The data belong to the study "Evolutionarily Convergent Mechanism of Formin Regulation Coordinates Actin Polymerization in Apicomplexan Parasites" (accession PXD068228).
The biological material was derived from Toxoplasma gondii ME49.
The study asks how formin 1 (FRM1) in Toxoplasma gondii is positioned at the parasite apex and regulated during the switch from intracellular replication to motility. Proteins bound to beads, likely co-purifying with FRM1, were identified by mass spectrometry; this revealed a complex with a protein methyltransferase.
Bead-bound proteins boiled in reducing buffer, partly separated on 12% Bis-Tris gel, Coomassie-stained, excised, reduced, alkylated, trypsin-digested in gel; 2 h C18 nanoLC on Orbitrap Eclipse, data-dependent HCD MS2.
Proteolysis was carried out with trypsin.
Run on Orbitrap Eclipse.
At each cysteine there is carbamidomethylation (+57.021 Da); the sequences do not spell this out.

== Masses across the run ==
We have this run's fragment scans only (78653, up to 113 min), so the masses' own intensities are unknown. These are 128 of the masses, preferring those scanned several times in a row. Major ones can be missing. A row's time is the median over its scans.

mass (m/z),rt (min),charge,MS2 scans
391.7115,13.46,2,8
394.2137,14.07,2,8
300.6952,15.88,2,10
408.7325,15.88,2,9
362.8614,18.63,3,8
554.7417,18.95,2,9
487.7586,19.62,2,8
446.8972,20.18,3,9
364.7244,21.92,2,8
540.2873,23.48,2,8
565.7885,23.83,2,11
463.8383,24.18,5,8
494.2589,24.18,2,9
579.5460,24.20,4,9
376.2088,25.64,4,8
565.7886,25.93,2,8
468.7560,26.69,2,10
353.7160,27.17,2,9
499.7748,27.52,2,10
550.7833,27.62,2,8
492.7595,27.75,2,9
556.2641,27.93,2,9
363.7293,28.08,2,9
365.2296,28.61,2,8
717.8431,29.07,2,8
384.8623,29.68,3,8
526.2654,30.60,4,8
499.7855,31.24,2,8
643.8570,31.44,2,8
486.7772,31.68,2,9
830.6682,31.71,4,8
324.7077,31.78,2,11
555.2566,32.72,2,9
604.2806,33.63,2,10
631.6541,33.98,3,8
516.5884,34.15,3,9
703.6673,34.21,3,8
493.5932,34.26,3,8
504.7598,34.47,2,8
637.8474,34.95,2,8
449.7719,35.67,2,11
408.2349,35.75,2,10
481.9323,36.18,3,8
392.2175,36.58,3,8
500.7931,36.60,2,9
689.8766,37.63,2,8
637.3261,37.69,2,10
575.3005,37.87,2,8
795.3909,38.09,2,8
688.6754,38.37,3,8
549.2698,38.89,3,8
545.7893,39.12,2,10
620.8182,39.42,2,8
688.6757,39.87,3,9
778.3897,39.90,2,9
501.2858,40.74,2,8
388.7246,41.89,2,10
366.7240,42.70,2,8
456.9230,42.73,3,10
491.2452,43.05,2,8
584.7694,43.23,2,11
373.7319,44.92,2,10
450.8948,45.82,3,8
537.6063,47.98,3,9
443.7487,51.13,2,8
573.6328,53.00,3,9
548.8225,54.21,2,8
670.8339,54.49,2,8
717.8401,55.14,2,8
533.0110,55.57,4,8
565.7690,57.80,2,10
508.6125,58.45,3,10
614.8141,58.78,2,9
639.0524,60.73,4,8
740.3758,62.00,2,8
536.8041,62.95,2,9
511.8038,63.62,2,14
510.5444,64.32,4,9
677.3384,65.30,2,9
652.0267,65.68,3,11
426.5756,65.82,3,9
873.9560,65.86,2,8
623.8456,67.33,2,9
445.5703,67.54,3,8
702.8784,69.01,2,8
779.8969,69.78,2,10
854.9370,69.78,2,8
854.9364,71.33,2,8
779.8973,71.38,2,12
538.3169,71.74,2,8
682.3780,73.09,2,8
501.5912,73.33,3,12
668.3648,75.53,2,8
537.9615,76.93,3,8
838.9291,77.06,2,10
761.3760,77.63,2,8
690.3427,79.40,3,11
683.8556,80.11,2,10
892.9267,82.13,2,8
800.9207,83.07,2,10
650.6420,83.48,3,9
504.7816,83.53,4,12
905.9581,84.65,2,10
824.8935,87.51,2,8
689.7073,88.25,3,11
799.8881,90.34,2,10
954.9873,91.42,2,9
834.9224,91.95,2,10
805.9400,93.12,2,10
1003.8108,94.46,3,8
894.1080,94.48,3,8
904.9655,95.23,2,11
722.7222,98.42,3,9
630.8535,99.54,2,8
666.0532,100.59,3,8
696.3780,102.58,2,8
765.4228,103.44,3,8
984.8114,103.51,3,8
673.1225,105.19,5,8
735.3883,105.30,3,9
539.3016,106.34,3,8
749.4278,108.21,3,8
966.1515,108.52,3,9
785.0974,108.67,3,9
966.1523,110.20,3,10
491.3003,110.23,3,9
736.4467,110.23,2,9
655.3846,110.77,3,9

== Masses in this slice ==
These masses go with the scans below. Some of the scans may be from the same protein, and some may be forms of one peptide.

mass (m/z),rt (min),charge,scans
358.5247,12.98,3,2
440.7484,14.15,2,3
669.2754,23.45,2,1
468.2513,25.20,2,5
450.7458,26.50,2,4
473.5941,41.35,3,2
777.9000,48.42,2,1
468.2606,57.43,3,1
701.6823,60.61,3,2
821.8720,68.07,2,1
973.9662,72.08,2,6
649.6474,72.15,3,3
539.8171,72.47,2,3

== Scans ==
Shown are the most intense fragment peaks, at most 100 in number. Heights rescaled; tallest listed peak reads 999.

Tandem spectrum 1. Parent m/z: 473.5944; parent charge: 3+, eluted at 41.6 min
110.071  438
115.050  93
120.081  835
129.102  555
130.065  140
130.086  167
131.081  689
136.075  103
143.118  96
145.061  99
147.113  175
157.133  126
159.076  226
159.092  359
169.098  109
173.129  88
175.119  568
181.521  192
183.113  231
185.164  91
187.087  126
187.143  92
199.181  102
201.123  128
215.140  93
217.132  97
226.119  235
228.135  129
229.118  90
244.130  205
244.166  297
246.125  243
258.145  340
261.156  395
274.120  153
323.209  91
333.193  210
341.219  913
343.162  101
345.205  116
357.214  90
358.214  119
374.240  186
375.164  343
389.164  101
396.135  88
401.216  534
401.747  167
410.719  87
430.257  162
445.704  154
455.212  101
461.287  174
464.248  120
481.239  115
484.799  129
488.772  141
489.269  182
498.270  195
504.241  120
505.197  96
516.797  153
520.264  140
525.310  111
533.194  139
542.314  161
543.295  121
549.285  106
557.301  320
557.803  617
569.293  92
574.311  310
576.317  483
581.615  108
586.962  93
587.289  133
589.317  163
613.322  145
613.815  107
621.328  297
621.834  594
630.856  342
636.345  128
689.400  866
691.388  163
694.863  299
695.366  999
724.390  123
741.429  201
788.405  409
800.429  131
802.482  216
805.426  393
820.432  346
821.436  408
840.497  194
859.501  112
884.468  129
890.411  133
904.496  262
Putative peptide: SAIDKVNGM(ox)LIGGK - 99%
Protein: Polyadenylate-binding protein (TGME49_224850, S8GEW7)
Assigned peaks:
y1	147.113
y3	261.156
y3 2+	131.081
y4	374.240
y5 2+	244.166
y7	691.388
y8	805.426
y9	904.496
y10 2+	516.797
y11 2+	574.311
y12 2+	630.856
b2	159.076
b5 2+	258.145
y1-H2O	129.102
y1-NH3	130.086
y3-NH3	244.130
y4-NH3	357.214
y8-CH4SO	741.429
y8-NH3	788.405
y9-CH4SO	840.497
y10-CH4SO 2+	484.799
y11-CH4SO 2+	542.314
int IGG	228.135
int LIGG	341.219

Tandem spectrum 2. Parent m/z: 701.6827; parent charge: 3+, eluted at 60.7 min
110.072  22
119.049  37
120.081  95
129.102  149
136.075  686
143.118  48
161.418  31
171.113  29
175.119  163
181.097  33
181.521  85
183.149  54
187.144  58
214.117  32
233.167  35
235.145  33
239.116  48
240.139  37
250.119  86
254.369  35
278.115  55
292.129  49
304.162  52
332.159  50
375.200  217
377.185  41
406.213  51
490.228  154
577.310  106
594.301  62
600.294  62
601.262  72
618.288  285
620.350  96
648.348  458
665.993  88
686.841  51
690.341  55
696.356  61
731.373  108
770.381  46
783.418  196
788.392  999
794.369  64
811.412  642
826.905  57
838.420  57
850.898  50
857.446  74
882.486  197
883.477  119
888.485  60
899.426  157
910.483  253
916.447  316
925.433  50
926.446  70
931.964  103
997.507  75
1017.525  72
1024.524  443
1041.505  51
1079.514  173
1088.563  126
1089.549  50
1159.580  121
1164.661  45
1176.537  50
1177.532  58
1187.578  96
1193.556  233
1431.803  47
Putative peptide: RSLGYAYVNYQGIQDAER - 99%
Protein: Polyadenylate-binding protein (TGME49_224850, S8GEW7)
Assigned peaks:
y1	175.119
y2	304.162
y3	375.200
y4	490.228
y5	618.288
y6	731.373
y7	788.392
y8	916.447
y9	1079.514
y10	1193.556
b5	577.310
b6	648.348
b7	811.412
b7 2+	406.213
b8	910.483
b9	1024.524
b10	1187.578
b10 2+	594.301
b12 2+	686.841
y5-NH3	601.262
y7-H2O	770.381
y8-NH3	899.426
y10-NH3	1176.537
a6	620.350
a7	783.418
a8	882.486
int LG-CO	143.118
int LG	171.113
int VN	214.117
int NY-CO	250.119
int NY	278.115
int YQ	292.129
int YVN	377.185
immonium Y	136.075
y10-NH3 isotope	1177.532

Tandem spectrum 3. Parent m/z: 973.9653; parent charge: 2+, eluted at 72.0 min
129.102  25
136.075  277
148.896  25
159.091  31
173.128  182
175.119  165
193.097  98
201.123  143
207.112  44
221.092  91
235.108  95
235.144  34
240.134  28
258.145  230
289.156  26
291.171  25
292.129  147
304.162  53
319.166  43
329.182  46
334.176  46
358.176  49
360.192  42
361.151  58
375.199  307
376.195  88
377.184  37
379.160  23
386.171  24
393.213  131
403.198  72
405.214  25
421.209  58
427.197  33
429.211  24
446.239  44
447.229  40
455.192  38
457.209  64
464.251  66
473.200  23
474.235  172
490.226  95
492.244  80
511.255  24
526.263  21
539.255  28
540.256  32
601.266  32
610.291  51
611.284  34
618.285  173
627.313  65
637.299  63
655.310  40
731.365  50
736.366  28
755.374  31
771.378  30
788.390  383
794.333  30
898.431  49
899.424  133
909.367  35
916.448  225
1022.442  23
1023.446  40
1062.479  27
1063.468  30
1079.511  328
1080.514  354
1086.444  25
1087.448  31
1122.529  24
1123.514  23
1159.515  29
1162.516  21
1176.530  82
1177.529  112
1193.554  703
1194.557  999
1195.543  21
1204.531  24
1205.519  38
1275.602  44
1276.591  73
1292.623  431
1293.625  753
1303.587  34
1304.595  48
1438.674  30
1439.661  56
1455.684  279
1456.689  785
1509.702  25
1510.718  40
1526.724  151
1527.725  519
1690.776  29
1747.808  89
Relative to scan 2, the neutral mass is about 156.11 Da lighter. The peaks in common include scan 2's y3, y4, y5, y6, y7, y8, y9 and y10. Shifted by that mass: that scan's b5 to 421.209 (b4 here), b6 to 492.244 (b5 here), b7 to 655.310 (b6 here).
Putative peptide: SLGYAYVNYQGIQDAER - 99%
Protein: Polyadenylate-binding protein (TGME49_224850, S8GEW7)
Assigned peaks:
y1	175.119
y2	304.162
y3	375.199
y4	490.226
y5	618.285
y6	731.365
y7	788.390
y8	916.448
y9	1079.511
y9 2+	540.256
y10	1193.554
y11	1292.623
y12	1455.684
y13	1526.724
b2	201.123
b3	258.145
b4	421.209
b5	492.244
b6	655.310
y3-NH3	358.176
y4-NH3	473.200
y8-H2O	898.431
y8-NH3	899.424
y9-NH3	1062.479
y10-NH3	1176.530
y11-NH3	1275.602
y13-NH3	1509.702
b3-H2O	240.134
b4-H2O	403.198
b5-H2O	474.235
b6-H2O	637.299
b7-H2O	736.366
a2	173.128
a4	393.213
a5	464.251
a6	627.313
int GY-CO	193.097
int YA-CO	207.112
int GY	221.092
int YA	235.108
int YQ	292.129
int LGY	334.176
int YVN	377.184
int LGYA	405.214
int GYAY	455.192
immonium Y	136.075
y9 isotope	1080.514
y10-NH3 isotope	1177.529
y10 isotope	1194.557

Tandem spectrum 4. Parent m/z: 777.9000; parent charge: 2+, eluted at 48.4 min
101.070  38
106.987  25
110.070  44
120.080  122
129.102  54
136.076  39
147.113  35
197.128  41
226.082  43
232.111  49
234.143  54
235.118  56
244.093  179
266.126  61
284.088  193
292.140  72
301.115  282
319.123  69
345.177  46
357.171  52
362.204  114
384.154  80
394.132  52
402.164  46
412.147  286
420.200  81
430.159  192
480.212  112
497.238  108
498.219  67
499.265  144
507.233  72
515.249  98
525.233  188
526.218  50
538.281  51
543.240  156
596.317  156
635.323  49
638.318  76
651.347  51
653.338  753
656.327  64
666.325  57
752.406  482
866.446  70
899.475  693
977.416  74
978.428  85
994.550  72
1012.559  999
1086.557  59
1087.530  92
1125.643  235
Putative peptide: EGDQILFVGPHQSK - 99%
Protein: Polyadenylate-binding protein (TGME49_224850, S8GEW7)
Assigned peaks:
y1	147.113
y2	234.143
y3	362.204
y4	499.265
y5	596.317
y6	653.338
y7	752.406
y8	899.475
y9	1012.559
y10	1125.643
b4	430.159
b5	543.240
b6	656.327
y1-H2O	129.102
y3-NH3	345.177
y6-H2O	635.323
y9-H2O	994.550
b3-H2O	284.088
b4-H2O	412.147
b5-H2O	525.233
b5-NH3	526.218
b6-H2O	638.318
a4	402.164
a5	515.249
int PH	235.118
int DQ	244.093
int HQ	266.126
int GPH	292.140
int GDQ	301.115
int GPHQ	420.200
immonium Q	101.070
immonium H	110.070
immonium F	120.080

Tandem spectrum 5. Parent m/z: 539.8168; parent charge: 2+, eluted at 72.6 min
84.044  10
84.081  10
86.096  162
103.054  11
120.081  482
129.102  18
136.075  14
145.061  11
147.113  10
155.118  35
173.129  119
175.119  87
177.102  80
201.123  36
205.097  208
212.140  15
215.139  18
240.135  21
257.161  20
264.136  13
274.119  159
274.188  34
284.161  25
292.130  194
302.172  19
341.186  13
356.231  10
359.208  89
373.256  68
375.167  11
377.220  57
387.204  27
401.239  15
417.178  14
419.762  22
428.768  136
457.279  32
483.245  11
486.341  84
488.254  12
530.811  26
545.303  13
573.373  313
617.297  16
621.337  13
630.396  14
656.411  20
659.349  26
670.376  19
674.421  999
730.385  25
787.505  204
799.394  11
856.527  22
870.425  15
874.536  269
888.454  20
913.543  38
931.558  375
Putative peptide: FGSITSLVVR - 99%
Protein: Polyadenylate-binding protein (TGME49_224850, S8GEW7)
Assigned peaks:
y1	175.119
y2	274.188
y3	373.256
y4	486.341
y5	573.373
y6	674.421
y7	787.505
y8	874.536
y9	931.558
b2	205.097
b3	292.130
y2-NH3	257.161
y3-NH3	356.231
y6-H2O	656.411
y8-H2O	856.527
y8-H2O 2+	428.768
y9-H2O	913.543
y9-H2O 2+	457.279
b3-H2O	274.119
b4-H2O	387.204
b5-H2O	488.254
a2	177.102
a3	264.136
p-H2O 2+	530.811
int GS	145.061
int SI-CO	173.129
int SI	201.123
int IT	215.139
int SIT-H2O	284.161
int SIT	302.172
int TSLV	401.239
immonium L/I	86.096
immonium F	120.081
Probably mixed in: VPGFDTISAANEQLR (3+), giving y4 545.303, b6 617.297, y5 659.349, y6 730.385, y8 888.454

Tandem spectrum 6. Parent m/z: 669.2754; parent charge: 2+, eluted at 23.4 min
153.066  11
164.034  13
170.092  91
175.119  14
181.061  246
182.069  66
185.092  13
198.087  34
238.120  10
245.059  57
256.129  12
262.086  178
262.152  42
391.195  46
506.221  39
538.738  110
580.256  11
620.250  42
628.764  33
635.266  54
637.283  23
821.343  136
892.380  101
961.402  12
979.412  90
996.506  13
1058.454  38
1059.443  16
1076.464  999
Putative peptide: NM(ox)PSAWEDESR - 99%
Protein: Polyadenylate-binding protein (TGME49_224850, S8GEW7)
Assigned peaks:
y1	175.119
y2	262.152
y3	391.195
y4	506.221
y5	635.266
y6	821.343
y7	892.380
y8	979.412
y9	1076.464
y9 2+	538.738
b2	262.086
y8-H2O	961.402
y9-H2O	1058.454
y9-NH3	1059.443
b2-CH4SO	198.087
b2-NH3	245.059
int PS	185.092
int PSA-H2O	238.120
int PSA	256.129

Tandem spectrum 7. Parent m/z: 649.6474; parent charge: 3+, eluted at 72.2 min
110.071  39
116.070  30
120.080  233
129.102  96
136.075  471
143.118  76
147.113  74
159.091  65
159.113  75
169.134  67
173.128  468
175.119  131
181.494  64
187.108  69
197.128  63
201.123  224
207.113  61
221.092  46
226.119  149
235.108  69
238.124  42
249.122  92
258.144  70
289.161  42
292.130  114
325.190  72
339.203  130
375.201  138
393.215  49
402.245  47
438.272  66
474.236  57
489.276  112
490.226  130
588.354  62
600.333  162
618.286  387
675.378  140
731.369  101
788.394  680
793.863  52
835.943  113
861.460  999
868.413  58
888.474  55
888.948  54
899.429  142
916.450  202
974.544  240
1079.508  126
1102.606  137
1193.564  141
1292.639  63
Same neutral mass as scan 3, at another charge and at about the same time. The peaks in common include that scan's y4, y5, y6, y7, y8, y9, y10 and y11.
Putative peptide: SLGYAYVNYQGIQDAER - 99%
Protein: Polyadenylate-binding protein (TGME49_224850, S8GEW7)
Assigned peaks:
y1	175.119
y3	375.201
y4	490.226
y5	618.286
y6	731.369
y7	788.394
y8	916.450
y9	1079.508
y10	1193.564
y11	1292.639
b2	201.123
b3	258.144
b8	868.413
y8-NH3	899.429
b5-H2O	474.236
a2	173.128
int YA-CO	207.113
int GY	221.092
int YA	235.108
int YQ	292.130
immonium Y	136.075

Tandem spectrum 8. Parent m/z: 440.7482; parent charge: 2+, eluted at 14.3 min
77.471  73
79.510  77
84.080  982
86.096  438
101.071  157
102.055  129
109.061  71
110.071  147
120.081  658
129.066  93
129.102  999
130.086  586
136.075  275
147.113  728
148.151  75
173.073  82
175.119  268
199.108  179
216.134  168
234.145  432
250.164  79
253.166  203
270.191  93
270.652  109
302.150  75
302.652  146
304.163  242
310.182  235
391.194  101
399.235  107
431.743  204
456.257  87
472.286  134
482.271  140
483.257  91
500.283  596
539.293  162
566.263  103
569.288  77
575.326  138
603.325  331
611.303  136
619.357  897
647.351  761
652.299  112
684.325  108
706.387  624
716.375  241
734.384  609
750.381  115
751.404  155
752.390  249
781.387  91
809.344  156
Putative peptide: LRETFSK - 98%
Protein: Polyadenylate-binding protein (TGME49_224850, S8GEW7)
Assigned peaks:
y1	147.113
y2	234.145
y5	611.303
b2	270.191
b3	399.235
b4	500.283
b5	647.351
b6	734.384
y1-H2O	129.102
y1-NH3	130.086
y2-H2O	216.134
y6-NH3	750.381
b2-NH3	253.166
b4-H2O	482.271
b4-NH3	483.257
b6-H2O	716.375
a4	472.286
a5	619.357
a6	706.387
p-H2O 2+	431.743
immonium K-NH3	84.080
immonium L/I	86.096
immonium E	102.055
immonium F	120.081

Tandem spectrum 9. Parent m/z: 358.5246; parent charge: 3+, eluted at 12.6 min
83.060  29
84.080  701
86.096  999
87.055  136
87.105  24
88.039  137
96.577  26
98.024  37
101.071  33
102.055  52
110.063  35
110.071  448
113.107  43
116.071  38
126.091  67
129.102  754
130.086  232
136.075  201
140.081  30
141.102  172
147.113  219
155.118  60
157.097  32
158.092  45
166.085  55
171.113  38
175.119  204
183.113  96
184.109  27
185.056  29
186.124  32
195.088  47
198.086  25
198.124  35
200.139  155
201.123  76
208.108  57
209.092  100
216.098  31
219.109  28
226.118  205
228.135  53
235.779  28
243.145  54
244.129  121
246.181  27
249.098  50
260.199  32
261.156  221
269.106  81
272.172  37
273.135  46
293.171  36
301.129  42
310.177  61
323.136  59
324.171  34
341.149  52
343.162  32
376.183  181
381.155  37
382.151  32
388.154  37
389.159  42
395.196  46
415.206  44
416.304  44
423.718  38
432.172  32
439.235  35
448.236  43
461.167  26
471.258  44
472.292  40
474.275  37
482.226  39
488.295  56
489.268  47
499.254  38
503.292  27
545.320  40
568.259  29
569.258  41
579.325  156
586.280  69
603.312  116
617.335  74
Putative peptide: NLDKNIDNK - 99%
Protein: Polyadenylate-binding protein (TGME49_224850, S8GEW7)
Assigned peaks:
y1	147.113
y2	261.156
y3	376.183
y4	489.268
y5	603.312
y7 2+	423.718
b2	228.135
b3	343.162
b4	471.258
y1-H2O	129.102
y1-NH3	130.086
y2-H2O	243.145
y2-NH3	244.129
y5-NH3	586.280
y7-NH3 2+	415.206
a1	87.055
a2	200.139
immonium K-NH3	84.080
immonium L/I	86.096
immonium D	88.039

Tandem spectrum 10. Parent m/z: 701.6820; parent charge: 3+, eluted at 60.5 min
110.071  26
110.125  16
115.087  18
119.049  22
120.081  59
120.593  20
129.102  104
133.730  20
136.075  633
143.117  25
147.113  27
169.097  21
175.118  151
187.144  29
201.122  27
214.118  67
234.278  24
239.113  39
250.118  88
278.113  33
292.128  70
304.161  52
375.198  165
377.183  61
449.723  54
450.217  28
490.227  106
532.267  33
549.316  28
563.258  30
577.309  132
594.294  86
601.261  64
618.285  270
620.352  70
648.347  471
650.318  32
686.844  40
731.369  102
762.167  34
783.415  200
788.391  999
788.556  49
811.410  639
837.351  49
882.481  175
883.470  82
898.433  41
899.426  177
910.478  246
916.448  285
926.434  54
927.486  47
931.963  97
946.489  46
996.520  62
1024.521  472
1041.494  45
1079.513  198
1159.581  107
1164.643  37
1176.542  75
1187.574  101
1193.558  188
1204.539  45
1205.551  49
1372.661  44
Same precursor as scan 2 and at about the same time. The peaks in common include scan 2's y3, y4, y5, y6, y7, y8, y9 and y10.
Putative peptide: RSLGYAYVNYQGIQDAER - 99%
Protein: Polyadenylate-binding protein (TGME49_224850, S8GEW7)
Assigned peaks:
y1	175.118
y2	304.161
y3	375.198
y4	490.227
y5	618.285
y6	731.369
y7	788.391
y8	916.448
y9	1079.513
y10	1193.558
b5	577.309
b6	648.347
b7	811.410
b8	910.478
b9	1024.521
b10	1187.574
b10 2+	594.294
b12	1372.661
y5-NH3	601.261
y8-H2O	898.433
y8-NH3	899.426
y8-H2O 2+	449.723
y8-NH3 2+	450.217
a5	549.316
a6	620.352
a7	783.415
a8	882.481
a9	996.520
int SL	201.122
int VN	214.118
int NY-CO	250.118
int NY	278.113
int YQ	292.128
int YVN	377.183
immonium Y	136.075

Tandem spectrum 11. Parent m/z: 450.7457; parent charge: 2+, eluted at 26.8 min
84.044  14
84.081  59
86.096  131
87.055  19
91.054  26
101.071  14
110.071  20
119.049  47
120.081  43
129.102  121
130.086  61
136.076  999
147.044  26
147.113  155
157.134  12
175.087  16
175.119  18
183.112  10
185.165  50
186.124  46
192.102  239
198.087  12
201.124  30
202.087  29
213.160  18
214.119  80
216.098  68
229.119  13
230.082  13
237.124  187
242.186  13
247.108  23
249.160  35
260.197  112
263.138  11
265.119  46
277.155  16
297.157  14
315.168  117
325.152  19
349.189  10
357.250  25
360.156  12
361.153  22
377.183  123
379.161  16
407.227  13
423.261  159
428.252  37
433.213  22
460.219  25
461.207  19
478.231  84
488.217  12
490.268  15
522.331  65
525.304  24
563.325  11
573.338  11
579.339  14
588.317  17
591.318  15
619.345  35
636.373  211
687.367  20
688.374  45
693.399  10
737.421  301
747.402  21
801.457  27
Putative peptide: YTNVYIK - 99%
Protein: Polyadenylate-binding protein (TGME49_224850, S8GEW7)
Assigned peaks:
y1	147.113
y2	260.197
y3	423.261
y4	522.331
y5	636.373
y6	737.421
b2	265.119
b3	379.161
b4	478.231
y1-H2O	129.102
y1-NH3	130.086
y2-H2O	242.186
y5-NH3	619.345
b2-H2O	247.108
b3-H2O	361.153
b4-H2O	460.219
b4-NH3	461.207
a2	237.124
int NV-CO	186.124
int TN-H2O	198.087
int NV	214.119
int TN	216.098
int YI-CO	249.160
int VY	263.138
int YI	277.155
int TNV-H2O	297.157
int TNV	315.168
int NVY	377.183
int NVYI	490.268
immonium K-NH3	84.081
immonium L/I	86.096
immonium N	87.055
immonium Y	136.076

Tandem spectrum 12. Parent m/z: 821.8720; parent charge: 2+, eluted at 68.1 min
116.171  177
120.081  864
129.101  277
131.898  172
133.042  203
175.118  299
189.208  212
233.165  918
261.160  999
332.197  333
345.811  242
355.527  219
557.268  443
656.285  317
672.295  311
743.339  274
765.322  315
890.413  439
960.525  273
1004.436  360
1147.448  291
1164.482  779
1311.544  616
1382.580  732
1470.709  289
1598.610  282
Putative peptide: LFAFCNFADHDSAK - 99%
Protein: Polyadenylate-binding protein (TGME49_224850, S8GEW7)
Assigned peaks:
y5	557.268
y6	672.295
y7	743.339
y8	890.413
y9	1004.436
y10	1164.482
y11	1311.544
y11 2+	656.285
y12	1382.580
y13 2+	765.322
b2	261.160
b3	332.197
y1-H2O	129.101
y10-NH3	1147.448
a2	233.165
immonium F	120.081
immonium C(cam)	133.042

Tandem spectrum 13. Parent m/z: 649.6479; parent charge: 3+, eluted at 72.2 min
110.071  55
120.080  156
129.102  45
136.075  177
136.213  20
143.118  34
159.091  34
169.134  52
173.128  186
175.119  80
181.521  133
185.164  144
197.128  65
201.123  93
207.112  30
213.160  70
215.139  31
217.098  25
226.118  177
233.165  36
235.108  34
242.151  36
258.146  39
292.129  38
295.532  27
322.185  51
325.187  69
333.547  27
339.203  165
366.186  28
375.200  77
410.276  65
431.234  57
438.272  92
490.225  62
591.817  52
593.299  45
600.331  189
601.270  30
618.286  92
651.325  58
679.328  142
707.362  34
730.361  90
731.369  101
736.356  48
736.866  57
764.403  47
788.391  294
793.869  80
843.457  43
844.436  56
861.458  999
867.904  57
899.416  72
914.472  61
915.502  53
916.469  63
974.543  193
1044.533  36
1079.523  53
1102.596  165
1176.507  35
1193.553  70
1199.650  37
Same precursor as scan 7 and at about the same time. Recurring here: that scan's y1, y3, y4, y5, y6, y7, y9 and y10.
Putative peptide: SLGYAYVNYQGIQDAER - 99%
Protein: Polyadenylate-binding protein (TGME49_224850, S8GEW7)
Assigned peaks:
y1	175.119
y3	375.200
y4	490.225
y5	618.286
y6	731.369
y6 2+	366.186
y7	788.391
y9	1079.523
y10	1193.553
b2	201.123
b3	258.146
y8-NH3	899.416
b7-H2O	736.356
a2	173.128
int GYA	292.129
immonium Y	136.075

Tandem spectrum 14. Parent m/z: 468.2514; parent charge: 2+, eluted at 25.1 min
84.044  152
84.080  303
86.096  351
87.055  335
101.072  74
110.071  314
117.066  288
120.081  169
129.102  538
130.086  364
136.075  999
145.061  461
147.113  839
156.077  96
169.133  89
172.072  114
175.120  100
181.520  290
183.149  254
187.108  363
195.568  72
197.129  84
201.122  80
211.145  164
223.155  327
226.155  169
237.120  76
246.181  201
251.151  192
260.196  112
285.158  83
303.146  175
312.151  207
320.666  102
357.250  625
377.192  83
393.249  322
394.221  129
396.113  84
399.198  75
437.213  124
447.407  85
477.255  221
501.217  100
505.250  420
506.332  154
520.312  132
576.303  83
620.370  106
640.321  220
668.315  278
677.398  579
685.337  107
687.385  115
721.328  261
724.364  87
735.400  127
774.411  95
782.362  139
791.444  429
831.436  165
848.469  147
Putative peptide: SGNGNIFVK - 99%
Protein: Polyadenylate-binding protein (TGME49_224850, S8GEW7)
Assigned peaks:
y1	147.113
y2	246.181
y3	393.249
y4	506.332
y5	620.370
y6	677.398
y7	791.444
y8	848.469
b2	145.061
y1-H2O	129.102
y1-NH3	130.086
y7-NH3	774.411
y8-NH3	831.436
a2	117.066
int NGNI	399.198
immonium K-NH3	84.080
immonium L/I	86.096
immonium N	87.055
immonium F	120.081

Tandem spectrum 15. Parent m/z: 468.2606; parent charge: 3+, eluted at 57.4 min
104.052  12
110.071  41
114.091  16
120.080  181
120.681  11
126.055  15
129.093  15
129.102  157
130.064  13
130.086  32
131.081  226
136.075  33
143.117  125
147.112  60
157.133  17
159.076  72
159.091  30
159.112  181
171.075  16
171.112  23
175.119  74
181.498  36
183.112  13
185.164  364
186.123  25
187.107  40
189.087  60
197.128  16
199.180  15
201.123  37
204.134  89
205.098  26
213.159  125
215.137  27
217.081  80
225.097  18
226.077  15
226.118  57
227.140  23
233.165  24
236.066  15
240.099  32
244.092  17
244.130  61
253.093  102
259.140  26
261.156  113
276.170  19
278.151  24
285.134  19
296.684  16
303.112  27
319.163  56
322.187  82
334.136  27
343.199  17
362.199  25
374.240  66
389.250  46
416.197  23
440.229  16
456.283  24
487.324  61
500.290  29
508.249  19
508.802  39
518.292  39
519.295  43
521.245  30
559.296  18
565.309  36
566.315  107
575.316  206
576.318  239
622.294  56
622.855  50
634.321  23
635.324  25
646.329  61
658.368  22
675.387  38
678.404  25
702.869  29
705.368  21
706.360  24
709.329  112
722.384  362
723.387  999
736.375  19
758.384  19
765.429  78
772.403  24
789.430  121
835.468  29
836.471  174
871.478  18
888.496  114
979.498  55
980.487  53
Against scan 1, this peptide measures about 16.00 Da lighter. The peaks in common include scan 1's b2, y1, y3, y3 2+ and y4. Moved by the same mass, divided by the ion's charge: scan 1's y7 to 675.387, y8 to 789.430, y9 to 888.496, y10 2+ to 508.802, y11 2+ to 566.315.
Putative peptide: SAIDKVNGMLIGGK - 99%
Protein: Polyadenylate-binding protein (TGME49_224850, S8GEW7)
Assigned peaks:
y1	147.112
y2	204.134
y3	261.156
y3 2+	131.081
y4	374.240
y5	487.324
y7	675.387
y8	789.430
y9	888.496
y10 2+	508.802
y11 2+	566.315
y12 2+	622.855
y13 2+	658.368
b2	159.076
y1-H2O	129.102
y1-NH3	130.086
y2-H2O	186.123
y2-NH3	187.107
y3-NH3	244.130
y8-NH3	772.403
y9-NH3	871.478
y10-NH3 2+	500.290
int NGM	303.112
int DKV	343.199
int NGML	416.197
int IDKV	456.283
immonium M	104.052

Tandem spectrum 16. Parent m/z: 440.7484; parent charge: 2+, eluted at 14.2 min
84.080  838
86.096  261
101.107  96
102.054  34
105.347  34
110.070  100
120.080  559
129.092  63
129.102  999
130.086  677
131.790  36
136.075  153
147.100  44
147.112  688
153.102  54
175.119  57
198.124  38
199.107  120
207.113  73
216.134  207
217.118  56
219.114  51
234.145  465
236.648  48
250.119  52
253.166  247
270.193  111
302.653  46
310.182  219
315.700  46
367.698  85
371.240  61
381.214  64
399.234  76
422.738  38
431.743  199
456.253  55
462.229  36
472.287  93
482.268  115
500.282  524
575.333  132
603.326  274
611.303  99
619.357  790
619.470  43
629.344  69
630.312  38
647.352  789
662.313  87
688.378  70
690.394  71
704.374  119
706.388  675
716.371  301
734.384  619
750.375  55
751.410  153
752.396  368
Same precursor as scan 8 and at about the same time. Shared peaks include that scan's b2, b3, b4, b5, b6, y1, y2 and y5.
Putative peptide: LRETFSK - 99%
Protein: Polyadenylate-binding protein (TGME49_224850, S8GEW7)
Assigned peaks:
y1	147.112
y2	234.145
y3	381.214
y4	482.268
y5	611.303
b2	270.193
b3	399.234
b4	500.282
b5	647.352
b6	734.384
b6 2+	367.698
y1-H2O	129.102
y1-NH3	130.086
y2-H2O	216.134
y2-NH3	217.118
y6-NH3	750.375
b2-NH3	253.166
b5-H2O	629.344
b6-H2O	716.371
a3	371.240
a4	472.287
a5	619.357
a6	706.388
p-H2O 2+	431.743
immonium K-NH3	84.080
immonium L/I	86.096
immonium K	101.107
immonium E	102.054
immonium F	120.080

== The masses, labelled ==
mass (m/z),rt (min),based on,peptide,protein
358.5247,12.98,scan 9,NLDKNIDNK,Polyadenylate-binding protein (S8GEW7)
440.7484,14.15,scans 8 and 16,LRETFSK,Polyadenylate-binding protein (S8GEW7)
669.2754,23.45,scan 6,NM(ox)PSAWEDESR,Polyadenylate-binding protein (S8GEW7)
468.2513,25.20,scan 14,SGNGNIFVK,Polyadenylate-binding protein (S8GEW7)
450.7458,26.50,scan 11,YTNVYIK,Polyadenylate-binding protein (S8GEW7)
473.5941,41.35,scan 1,SAIDKVNGM(ox)LIGGK,Polyadenylate-binding protein (S8GEW7)
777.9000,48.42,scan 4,EGDQILFVGPHQSK,Polyadenylate-binding protein (S8GEW7)
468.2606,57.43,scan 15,SAIDKVNGMLIGGK,Polyadenylate-binding protein (S8GEW7)
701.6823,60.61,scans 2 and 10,RSLGYAYVNYQGIQDAER,Polyadenylate-binding protein (S8GEW7)
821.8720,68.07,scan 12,LFAFCNFADHDSAK,Polyadenylate-binding protein (S8GEW7)
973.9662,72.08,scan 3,SLGYAYVNYQGIQDAER,Polyadenylate-binding protein (S8GEW7)
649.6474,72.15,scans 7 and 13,SLGYAYVNYQGIQDAER,Polyadenylate-binding protein (S8GEW7)
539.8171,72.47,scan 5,FGSITSLVVR,Polyadenylate-binding protein (S8GEW7)

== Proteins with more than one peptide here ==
- Scans 1, 2, 3, 4, 5, 6, 7, 8, 9, 10, 11, 12, 13, 14, 15 and 16: 11 peptides of Polyadenylate-binding protein (TGME49_224850, S8GEW7). These scans cover residues 122-139, 168-185, 226-239, 260-294, 301-314 and 350-363 of its 768 residues.